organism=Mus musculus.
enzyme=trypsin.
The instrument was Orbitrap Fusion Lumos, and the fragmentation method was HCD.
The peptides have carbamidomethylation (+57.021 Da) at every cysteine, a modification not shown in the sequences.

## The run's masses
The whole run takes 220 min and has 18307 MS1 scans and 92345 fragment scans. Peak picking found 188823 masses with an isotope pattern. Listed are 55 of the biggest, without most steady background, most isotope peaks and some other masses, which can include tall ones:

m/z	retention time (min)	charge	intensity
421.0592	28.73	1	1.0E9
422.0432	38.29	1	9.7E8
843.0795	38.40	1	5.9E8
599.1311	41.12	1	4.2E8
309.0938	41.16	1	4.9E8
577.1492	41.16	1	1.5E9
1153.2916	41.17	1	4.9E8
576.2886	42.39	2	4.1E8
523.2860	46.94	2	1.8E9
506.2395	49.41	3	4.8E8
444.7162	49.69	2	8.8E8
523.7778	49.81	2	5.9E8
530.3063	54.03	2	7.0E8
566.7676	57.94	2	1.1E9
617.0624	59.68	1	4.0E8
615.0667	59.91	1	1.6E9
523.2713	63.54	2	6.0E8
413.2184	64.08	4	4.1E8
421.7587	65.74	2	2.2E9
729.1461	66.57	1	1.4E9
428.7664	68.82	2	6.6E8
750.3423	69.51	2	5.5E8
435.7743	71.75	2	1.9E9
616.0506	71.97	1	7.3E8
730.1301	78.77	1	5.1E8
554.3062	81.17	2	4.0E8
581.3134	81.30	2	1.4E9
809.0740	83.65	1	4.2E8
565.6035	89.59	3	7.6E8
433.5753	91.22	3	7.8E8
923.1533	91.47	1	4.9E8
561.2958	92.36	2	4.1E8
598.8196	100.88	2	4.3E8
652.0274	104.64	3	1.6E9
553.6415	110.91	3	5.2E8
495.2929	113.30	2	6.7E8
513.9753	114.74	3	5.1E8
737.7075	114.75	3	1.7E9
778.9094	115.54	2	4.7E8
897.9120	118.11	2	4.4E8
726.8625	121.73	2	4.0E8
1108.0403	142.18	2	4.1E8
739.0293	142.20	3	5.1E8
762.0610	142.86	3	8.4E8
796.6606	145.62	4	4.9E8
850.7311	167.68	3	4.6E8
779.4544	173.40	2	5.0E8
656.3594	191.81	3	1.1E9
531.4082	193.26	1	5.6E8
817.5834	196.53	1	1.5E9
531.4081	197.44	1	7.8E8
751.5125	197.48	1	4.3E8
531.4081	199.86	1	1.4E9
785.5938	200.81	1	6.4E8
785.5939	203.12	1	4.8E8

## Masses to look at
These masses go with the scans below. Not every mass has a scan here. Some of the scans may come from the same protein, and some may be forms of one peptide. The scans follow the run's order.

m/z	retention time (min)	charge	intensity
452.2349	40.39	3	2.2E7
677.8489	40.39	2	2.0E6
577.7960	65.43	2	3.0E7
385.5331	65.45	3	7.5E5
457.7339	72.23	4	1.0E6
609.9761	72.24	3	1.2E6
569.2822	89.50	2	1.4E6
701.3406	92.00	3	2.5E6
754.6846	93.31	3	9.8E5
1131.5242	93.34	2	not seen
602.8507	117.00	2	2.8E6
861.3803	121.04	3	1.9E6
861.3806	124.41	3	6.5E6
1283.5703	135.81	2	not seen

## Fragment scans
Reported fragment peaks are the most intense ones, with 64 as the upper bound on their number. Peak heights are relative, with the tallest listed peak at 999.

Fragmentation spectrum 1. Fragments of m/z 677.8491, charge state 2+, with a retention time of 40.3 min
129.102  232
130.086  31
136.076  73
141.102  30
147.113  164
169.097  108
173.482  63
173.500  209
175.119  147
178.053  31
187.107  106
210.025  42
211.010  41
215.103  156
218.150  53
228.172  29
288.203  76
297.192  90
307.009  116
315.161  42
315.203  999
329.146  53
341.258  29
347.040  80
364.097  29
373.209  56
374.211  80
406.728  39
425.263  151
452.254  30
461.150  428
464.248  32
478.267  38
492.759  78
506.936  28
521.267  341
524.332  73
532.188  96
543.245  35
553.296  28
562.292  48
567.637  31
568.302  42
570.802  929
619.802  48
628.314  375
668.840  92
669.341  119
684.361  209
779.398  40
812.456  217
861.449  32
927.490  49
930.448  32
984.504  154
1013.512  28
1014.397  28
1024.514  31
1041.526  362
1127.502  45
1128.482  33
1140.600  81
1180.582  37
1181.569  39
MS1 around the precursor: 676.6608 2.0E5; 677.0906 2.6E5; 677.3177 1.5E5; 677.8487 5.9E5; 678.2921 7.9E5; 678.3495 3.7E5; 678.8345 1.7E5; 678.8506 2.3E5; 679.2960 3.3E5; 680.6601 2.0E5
Fragment annotation: y1 at 175.119 | y2 at 288.203 | y3 at 425.263 | y4 at 524.332 | y5 at 684.361 | y6 at 812.456 | y6++ at 406.728 | y7 at 927.490 | y7++ at 464.248 | y8 at 984.504 | y8++ at 492.759 | y9 at 1041.526 | y9++ at 521.267 | y10 at 1140.600 | y10++ at 570.802 | y11++ at 628.314 | b2 at 215.103 | b6 at 543.245 | b9 at 930.448 | b11 at 1180.582 | y9-NH3 at 1024.514 | y10-NH3++ at 562.292 | y11-NH3++ at 619.802 | a2 at 187.107 | precursor-H2O++ at 668.840 | precursor-NH3++ at 669.341 | int DVGG at 329.146
Proposed peptide: VDVGGDKCVHLR
Certainty: 99%
Also possible: none close

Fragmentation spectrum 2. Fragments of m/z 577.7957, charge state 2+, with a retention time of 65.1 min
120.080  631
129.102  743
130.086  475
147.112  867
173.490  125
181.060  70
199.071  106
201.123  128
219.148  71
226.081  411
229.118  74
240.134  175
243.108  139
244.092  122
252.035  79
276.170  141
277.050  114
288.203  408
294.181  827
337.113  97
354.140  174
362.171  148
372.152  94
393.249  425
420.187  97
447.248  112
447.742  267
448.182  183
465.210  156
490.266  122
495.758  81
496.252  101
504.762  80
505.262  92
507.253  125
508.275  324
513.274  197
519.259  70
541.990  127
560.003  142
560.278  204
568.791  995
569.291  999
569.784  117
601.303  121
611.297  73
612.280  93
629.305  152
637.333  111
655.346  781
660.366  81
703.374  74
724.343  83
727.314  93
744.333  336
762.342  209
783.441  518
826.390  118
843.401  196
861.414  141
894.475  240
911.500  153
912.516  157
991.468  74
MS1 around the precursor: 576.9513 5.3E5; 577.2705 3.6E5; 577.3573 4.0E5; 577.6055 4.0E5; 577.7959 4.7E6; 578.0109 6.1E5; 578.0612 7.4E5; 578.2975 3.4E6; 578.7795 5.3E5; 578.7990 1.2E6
Fragment annotation: y1 at 147.112 | y2 at 294.181 | y3 at 393.249 | y4 at 508.275 | y5 at 655.346 | y6 at 783.441 | y7 at 911.500 | y8++ at 513.274 | b2 at 244.092 | b3 at 372.152 | b6 at 762.342 | b7 at 861.414 | y1-H2O at 129.102 | y1-NH3 at 130.086 | y2-H2O at 276.170 | y4-H2O at 490.266 | y5-H2O at 637.333 | y7-NH3 at 894.475 | y7-H2O++ at 447.248 | y7-NH3++ at 447.742 | y8-NH3++ at 504.762 | b2-H2O at 226.081 | b3-H2O at 354.140 | b5-H2O at 629.305 | b6-H2O at 744.333 | b7-H2O at 843.401 | precursor-H2O++ at 568.791 | int NQ at 243.108 | int FDV at 362.171 | int QKFD at 519.259 | imm. F at 120.080 | y8-NH3++ isotope at 505.262 | precursor-H2O++ isotope at 569.291
Proposed peptide: ENQKFDVFK
Certainty: 99%
Also possible: none close

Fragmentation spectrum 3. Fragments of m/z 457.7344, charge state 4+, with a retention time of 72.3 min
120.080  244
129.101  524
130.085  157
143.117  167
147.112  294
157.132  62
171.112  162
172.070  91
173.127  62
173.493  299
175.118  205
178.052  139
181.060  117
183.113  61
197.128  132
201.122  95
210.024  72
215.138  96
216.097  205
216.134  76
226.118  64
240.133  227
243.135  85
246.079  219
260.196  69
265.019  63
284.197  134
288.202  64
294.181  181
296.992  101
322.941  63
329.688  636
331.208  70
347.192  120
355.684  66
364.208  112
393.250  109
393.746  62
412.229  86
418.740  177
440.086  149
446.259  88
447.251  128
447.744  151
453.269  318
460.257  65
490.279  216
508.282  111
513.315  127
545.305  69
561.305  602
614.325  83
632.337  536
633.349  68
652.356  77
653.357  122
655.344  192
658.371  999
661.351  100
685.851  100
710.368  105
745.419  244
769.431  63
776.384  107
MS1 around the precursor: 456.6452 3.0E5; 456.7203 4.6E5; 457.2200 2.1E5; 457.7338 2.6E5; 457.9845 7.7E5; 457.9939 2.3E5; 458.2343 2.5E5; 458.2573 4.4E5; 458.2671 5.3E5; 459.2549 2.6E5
Against scan 2, the neutral mass is about 673.33 Da heavier. The peaks in common include scan 2's y1, y2, y3, y4 and y5.
Fragment annotation: y1 at 147.112 | y2 at 294.181 | y3 at 393.250 | y3++ at 197.128 | y4 at 508.282 | y5 at 655.344 | y11++ at 685.851 | b2 at 216.097 | y1-H2O at 129.101 | y1-NH3 at 130.085 | y7-H2O++ at 447.251 | y7-NH3++ at 447.744 | imm. F at 120.080
Proposed peptide: SQLESKEN[Deamidated]QKFDVFK
Certainty: 85%
Also possible: SQLESKENQ[Deamidated]KFDVFK (5%)

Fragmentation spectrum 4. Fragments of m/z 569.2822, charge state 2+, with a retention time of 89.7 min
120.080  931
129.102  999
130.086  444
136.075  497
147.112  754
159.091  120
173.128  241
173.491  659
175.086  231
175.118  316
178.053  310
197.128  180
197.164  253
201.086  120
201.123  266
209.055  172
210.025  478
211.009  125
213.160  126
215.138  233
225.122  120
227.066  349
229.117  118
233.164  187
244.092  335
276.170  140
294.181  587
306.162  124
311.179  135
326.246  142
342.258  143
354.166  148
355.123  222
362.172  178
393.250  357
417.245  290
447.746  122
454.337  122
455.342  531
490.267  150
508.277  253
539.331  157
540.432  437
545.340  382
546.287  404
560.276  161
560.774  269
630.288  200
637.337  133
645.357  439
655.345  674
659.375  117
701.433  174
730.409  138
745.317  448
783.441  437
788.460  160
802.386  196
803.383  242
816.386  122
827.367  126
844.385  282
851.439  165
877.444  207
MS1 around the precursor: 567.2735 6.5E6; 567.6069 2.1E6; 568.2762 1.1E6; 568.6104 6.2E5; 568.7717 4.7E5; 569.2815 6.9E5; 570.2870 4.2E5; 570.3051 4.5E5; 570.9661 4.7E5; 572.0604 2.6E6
Fragment annotation: nothing assigned
Proposed peptide: not identified

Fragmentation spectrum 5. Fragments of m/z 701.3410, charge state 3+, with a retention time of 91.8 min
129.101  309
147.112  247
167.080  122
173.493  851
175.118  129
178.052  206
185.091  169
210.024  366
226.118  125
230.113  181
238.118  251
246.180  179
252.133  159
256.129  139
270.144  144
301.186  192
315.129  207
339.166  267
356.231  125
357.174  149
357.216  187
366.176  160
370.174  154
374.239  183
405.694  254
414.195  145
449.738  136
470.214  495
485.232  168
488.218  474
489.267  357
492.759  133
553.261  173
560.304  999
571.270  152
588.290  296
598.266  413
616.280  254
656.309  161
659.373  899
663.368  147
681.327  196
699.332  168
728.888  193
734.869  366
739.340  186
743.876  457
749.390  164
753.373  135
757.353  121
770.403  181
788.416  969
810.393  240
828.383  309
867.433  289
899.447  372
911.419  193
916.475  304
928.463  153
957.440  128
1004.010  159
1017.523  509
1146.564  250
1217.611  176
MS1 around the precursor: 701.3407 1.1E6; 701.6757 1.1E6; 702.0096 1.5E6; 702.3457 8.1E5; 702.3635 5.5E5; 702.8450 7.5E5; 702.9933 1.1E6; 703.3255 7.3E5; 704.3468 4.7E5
Fragment annotation: y1 at 147.112 | y2 at 246.180 | y3 at 374.239 | y4 at 489.267 | y5 at 560.304 | y6 at 659.373 | y7 at 788.416 | y8 at 916.475 | y9 at 1017.523 | y10 at 1146.564 | y11 at 1217.611 | y14++ at 743.876 | b3 at 226.118 | b6 at 485.232 | b7 at 616.280 | y1-H2O at 129.101 | y3-H2O at 356.231 | y3-NH3 at 357.216 | y7-H2O at 770.403 | y8-NH3 at 899.447 | y8-H2O++ at 449.738 | y14-H2O++ at 734.869 | b5-H2O at 366.176 | b7-H2O at 598.266 | int PS-H2O at 167.080 | int PS at 185.091 | int TQ at 230.113 | int APS-H2O at 238.118 | int PAT-H2O at 252.133 | int APS at 256.129 | int PAT at 270.144 | int ADQ at 315.129 | int QEV-H2O at 339.166 | int QEV at 357.174 | int VADQ at 414.195 | int PSATM at 488.218 | int PATAET at 571.270
Proposed peptide: GAPSATMPATAETQEVADQVK
Certainty: 99%
Also possible: none close

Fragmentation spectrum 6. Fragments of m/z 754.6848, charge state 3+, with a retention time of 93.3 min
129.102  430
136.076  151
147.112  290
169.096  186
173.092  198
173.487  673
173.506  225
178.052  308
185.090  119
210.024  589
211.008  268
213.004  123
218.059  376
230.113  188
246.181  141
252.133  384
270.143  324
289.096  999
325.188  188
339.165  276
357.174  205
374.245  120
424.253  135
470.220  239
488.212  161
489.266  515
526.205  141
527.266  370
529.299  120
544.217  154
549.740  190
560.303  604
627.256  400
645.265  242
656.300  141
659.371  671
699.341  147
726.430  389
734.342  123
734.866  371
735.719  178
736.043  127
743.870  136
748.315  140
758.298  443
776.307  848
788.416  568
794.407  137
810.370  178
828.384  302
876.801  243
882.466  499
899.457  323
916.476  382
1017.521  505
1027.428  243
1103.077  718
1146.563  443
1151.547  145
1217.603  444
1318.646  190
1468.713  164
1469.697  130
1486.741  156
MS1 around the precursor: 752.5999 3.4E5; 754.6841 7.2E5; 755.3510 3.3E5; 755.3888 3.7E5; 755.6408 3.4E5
Relative to scan 5, the neutral mass is about 160.03 Da heavier. Shared peaks include that scan's y5, y6, y7, y8, y9, y10, y11 and y14++. Moved by the same mass: scan 5's b6 to 645.265 (b7 here), b7 to 776.307 (b8 here).
Fragment annotation: y1 at 147.112 | y2 at 246.181 | y4 at 489.266 | y5 at 560.303 | y6 at 659.371 | y7 at 788.416 | y8 at 916.476 | y9 at 1017.521 | y10 at 1146.563 | y11 at 1217.603 | y12 at 1318.646 | y14 at 1486.741 | y14++ at 743.870 | b2 at 218.059 | b3 at 289.096 | b6 at 544.217 | b7 at 645.265 | b8 at 776.307 | y1-H2O at 129.102 | y14-H2O at 1468.713 | y14-NH3 at 1469.697 | y14-H2O++ at 734.866 | b6-H2O at 526.205 | b7-H2O at 627.256 | b8-H2O at 758.298 | b11-H2O at 1027.428 | a8 at 748.315 | int AP at 169.096 | int AT at 173.092 | int PS at 185.090 | int TQ at 230.113 | int PAT-H2O at 252.133 | int PAT at 270.143 | int QEV-H2O at 339.165 | int QEV at 357.174
Proposed peptide: CGAPSATMPATAETQEVADQVK
Certainty: 99%
Also possible: none close

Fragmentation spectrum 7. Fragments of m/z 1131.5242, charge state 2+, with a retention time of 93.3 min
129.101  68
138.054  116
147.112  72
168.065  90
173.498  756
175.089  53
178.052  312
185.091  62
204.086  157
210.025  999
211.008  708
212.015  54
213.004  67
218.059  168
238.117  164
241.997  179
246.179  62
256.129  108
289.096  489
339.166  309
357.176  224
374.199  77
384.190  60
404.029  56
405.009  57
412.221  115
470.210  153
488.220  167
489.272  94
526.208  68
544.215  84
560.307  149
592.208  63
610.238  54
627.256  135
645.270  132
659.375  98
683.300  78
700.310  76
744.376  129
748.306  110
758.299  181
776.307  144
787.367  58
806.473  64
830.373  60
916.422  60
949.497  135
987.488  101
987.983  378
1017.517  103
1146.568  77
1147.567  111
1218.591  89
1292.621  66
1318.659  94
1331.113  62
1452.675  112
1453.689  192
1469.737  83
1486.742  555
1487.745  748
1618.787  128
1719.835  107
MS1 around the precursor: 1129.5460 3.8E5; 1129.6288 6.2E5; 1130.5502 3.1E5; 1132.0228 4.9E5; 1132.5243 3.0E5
The same neutral mass as scan 6, at another charge and at about the same time. The peaks in common include that scan's y2, y4, y5, y6, y9, y10, y12 and y14.
Fragment annotation: y1 at 147.112 | y2 at 246.179 | y4 at 489.272 | y5 at 560.307 | y6 at 659.375 | y9 at 1017.517 | y10 at 1146.568 | y12 at 1318.659 | y14 at 1486.742 | y19++ at 987.488 | b2 at 218.059 | b3 at 289.096 | b6 at 544.215 | b7 at 645.270 | b8 at 776.307 | y1-H2O at 129.101 | y14-NH3 at 1469.737 | b6-H2O at 526.208 | b7-H2O at 627.256 | b8-H2O at 758.299 | int APS-H2O at 238.117 | int APS at 256.129 | int QEV-H2O at 339.166 | int QEV at 357.176 | int PSATM at 488.220 | y14 isotope at 1487.745
Proposed peptide: CGAPSATMPATAETQEVADQVK
Certainty: 99%
Also possible: none close

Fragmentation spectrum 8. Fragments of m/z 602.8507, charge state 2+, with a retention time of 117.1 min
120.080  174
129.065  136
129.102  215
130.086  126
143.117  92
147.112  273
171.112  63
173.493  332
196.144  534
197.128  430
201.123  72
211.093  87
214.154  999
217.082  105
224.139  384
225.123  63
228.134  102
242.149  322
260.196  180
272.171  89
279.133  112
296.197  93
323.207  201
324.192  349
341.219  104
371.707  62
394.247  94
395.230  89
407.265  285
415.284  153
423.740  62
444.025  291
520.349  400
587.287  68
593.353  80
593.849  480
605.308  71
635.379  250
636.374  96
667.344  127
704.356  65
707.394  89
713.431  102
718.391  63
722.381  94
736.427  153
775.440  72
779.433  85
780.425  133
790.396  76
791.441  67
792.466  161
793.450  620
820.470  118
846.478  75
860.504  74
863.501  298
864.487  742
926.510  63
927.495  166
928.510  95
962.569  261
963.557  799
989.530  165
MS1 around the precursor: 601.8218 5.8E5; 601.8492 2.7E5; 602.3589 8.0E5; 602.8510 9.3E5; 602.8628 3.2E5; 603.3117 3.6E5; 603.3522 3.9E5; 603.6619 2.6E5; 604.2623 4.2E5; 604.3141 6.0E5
Fragment annotation: y1 at 147.112 | y2 at 260.196 | y3 at 407.265 | y4 at 520.349 | y5 at 635.379 | y6 at 736.427 | y7 at 793.450 | y8 at 864.487 | y9 at 963.557 | b2 at 242.149 | b3 at 341.219 | y1-H2O at 129.102 | y1-NH3 at 130.086 | y7-H2O at 775.440 | y8-H2O at 846.478 | y8-H2O++ at 423.740 | b2-H2O at 224.139 | b2-NH3 at 225.123 | b3-H2O at 323.207 | b3-NH3 at 324.192 | b4-H2O at 394.247 | b4-NH3 at 395.230 | b7-H2O at 667.344 | b8-H2O at 780.425 | b9-H2O at 927.495 | a2 at 214.154 | precursor-H2O++ at 593.849 | int AG at 129.065 | int VA-CO at 143.117 | int VA at 171.112 | int TN[Deamidated] at 217.082 | int VAG at 228.134 | imm. F at 120.080
Proposed peptide: QIVAGTN[Deamidated]LFIK
Certainty: 99%
Also possible: none close

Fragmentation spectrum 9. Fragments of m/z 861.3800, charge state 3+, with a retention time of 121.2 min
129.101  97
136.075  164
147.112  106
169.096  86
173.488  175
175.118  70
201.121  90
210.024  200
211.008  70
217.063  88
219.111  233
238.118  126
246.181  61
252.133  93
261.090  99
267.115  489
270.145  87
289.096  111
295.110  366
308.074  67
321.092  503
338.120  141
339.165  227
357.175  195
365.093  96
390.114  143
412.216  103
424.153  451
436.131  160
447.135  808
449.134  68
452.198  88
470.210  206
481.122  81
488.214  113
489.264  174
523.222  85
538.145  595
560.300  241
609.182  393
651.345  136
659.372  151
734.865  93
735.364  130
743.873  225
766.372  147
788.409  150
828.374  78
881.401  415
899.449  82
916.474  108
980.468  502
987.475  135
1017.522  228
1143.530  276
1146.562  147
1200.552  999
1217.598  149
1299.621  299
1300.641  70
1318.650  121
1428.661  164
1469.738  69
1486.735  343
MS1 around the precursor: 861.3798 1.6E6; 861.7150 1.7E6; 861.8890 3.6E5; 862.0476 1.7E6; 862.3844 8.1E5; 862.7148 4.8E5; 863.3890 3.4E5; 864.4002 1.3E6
Relative to scan 7, this peptide measures about 320.08 Da heavier. The peaks in common include that scan's y4, y5, y6, y9, y10, y12, y14 and y19++. Shifted by that mass: that scan's b2 to 538.145 (b4 here), b3 to 609.182 (b5 here).
Fragment annotation: y1 at 147.112 | y2 at 246.181 | y4 at 489.264 | y5 at 560.300 | y6 at 659.372 | y7 at 788.409 | y8 at 916.474 | y9 at 1017.522 | y10 at 1146.562 | y11 at 1217.598 | y12 at 1318.650 | y14 at 1486.735 | y14++ at 743.873 | y19++ at 987.475 | b2 at 321.092 | b3 at 481.122 | b4 at 538.145 | b5 at 609.182 | y1-H2O at 129.101 | y8-NH3 at 899.449 | y12-H2O at 1300.641 | y14-H2O++ at 734.865 | y14-NH3++ at 735.364 | int AP at 169.096 | int PAT-H2O at 252.133 | int PAT at 270.145 | int CGA at 289.096 | int M[Oxidation]C at 308.074 | int QEV-H2O at 339.165 | int QEV at 357.175 | int M[Oxidation]CG at 365.093 | int M[Oxidation]CGA at 436.131 | int PSATM at 488.214
Proposed peptide: [Acetyl]-MM[Oxidation]CGAPSATMPATAETQEVADQVK
Certainty: 70%
Also possible: [Acetyl]-M[Oxidation]MCGAPSATMPATAETQEVADQVK (30%)
Likely interfering peptide: YMEVGYVDDTEFVR (2+, m/z 861.89): y1 at 175.118 | b2 at 295.110 | b3 at 424.153 | b4 at 523.222 | y5 at 651.345 | y6 at 766.372 | y7 at 881.401 | y8 at 980.468 | y9 at 1143.530 | y10 at 1200.552 | y11 at 1299.621 | y12 at 1428.661

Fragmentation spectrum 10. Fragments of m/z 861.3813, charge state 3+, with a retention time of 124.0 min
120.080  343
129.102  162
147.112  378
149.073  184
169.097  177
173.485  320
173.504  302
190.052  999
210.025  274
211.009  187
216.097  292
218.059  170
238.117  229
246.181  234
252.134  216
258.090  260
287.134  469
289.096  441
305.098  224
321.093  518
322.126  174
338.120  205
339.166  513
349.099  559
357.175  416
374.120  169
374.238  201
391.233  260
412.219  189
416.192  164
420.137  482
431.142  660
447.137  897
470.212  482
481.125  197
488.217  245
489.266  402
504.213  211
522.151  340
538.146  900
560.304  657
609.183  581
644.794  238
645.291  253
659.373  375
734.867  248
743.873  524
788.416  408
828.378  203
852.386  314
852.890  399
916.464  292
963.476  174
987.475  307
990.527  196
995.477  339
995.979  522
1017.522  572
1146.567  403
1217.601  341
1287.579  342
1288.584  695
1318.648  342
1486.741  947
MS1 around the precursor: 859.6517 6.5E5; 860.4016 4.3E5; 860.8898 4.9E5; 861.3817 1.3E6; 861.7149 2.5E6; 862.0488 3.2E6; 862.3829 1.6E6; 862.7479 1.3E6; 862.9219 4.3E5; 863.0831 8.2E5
Against scan 7, the neutral mass is about 320.09 Da heavier. Shared peaks include that scan's y4, y5, y6, y9, y10, y12, y14 and y19++. Moved by the same mass: that scan's b2 to 538.146 (b4 here), b3 to 609.183 (b5 here).
Fragment annotation: y1 at 147.112 | y2 at 246.181 | y3 at 374.238 | y4 at 489.266 | y5 at 560.304 | y6 at 659.373 | y7 at 788.416 | y9 at 1017.522 | y10 at 1146.567 | y11 at 1217.601 | y12 at 1318.648 | y14 at 1486.741 | y14++ at 743.873 | y19++ at 987.475 | b1 at 190.052 | b2 at 321.093 | b3 at 481.125 | b4 at 538.146 | b5 at 609.183 | y1-H2O at 129.102 | y14-H2O++ at 734.867 | int AP at 169.097 | int CG at 218.059 | int CGA at 289.096 | int QEV-H2O at 339.166 | int MCG at 349.099 | int QEV at 357.175 | int MCGA at 420.137 | int PSATM at 488.217
Proposed peptide: [Acetyl]-M[Oxidation]MCGAPSATMPATAETQEVADQVK
Certainty: 90%
Also possible: [Acetyl]-MM[Oxidation]CGAPSATMPATAETQEVADQVK (10%)

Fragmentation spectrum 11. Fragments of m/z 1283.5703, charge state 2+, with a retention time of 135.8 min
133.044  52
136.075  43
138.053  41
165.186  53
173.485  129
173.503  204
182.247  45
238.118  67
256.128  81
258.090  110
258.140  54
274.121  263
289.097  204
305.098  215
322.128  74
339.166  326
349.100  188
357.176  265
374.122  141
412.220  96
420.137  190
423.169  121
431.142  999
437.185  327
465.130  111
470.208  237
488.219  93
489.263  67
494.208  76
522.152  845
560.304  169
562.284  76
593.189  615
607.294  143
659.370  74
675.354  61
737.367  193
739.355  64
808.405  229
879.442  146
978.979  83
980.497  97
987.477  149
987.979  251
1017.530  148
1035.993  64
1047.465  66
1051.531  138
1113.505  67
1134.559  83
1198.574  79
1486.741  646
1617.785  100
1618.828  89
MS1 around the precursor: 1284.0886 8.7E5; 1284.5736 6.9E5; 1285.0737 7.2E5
Against scan 10, this peptide measures about 16.00 Da lighter. Recurring here: scan 10's y4, y5, y6, y9, y14 and y19++. Moved by the same mass: that scan's b2 to 305.098, b3 to 465.130, b4 to 522.152, b5 to 593.189.
Fragment annotation: y4 at 489.263 | y5 at 560.304 | y6 at 659.370 | y9 at 1017.530 | y14 at 1486.741 | y15 at 1617.785 | y19++ at 987.477 | b2 at 305.098 | b3 at 465.130 | b4 at 522.152 | b5 at 593.189 | int APS-H2O at 238.118 | int APS at 256.128 | int CGA at 289.097 | int QEV-H2O at 339.166 | int MCG at 349.100 | int QEV at 357.176 | int MCGA at 420.137 | int PSATM at 488.219 | imm. C(cam) at 133.044 | y19++ isotope at 987.979
Proposed peptide: [Acetyl]-MMCGAPSATMPATAETQEVADQVK
Certainty: 90%
Also possible: none close
Likely interfering peptide: LCYVALDFEQEM[Oxidation]ATAASSSSLEK (2+, m/z 1283.59): b2 at 274.121 | b3 at 437.185 | b5 at 607.294 | y7 at 737.367 | y8 at 808.405 | y9 at 879.442 | y11 at 1051.531

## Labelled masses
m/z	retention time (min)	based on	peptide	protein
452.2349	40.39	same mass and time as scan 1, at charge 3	VDVGGDKCVHLR	Cstb
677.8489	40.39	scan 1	VDVGGDKCVHLR	Cstb
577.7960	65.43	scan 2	ENQKFDVFK	Cstb
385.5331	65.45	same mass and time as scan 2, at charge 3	ENQKFDVFK	Cstb
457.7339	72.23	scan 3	SQLESKEN[Deamidated]QKFDVFK (site uncertain)	Cstb
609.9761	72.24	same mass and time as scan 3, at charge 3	SQLESKEN[Deamidated]QKFDVFK (site uncertain)	Cstb
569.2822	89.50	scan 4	no label	-
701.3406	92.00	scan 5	GAPSATMPATAETQEVADQVK	Cstb
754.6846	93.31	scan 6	CGAPSATMPATAETQEVADQVK	Cstb
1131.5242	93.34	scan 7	CGAPSATMPATAETQEVADQVK	Cstb
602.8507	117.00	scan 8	QIVAGTN[Deamidated]LFIK	Cstb
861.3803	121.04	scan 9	[Acetyl]-MM[Oxidation]CGAPSATMPATAETQEVADQVK (site uncertain)	Cstb
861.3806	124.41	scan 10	[Acetyl]-M[Oxidation]MCGAPSATMPATAETQEVADQVK (site uncertain)	Cstb
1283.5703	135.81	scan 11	[Acetyl]-MMCGAPSATMPATAETQEVADQVK	Cstb

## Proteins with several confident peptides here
- Scans 1, 2, 3, 5, 6, 7, 8, 9, 10 and 11: 7 peptides of Cystatin-B (Cstb, Q62426). These scans cover residues 1-39 and 46-68 of its 98 residues.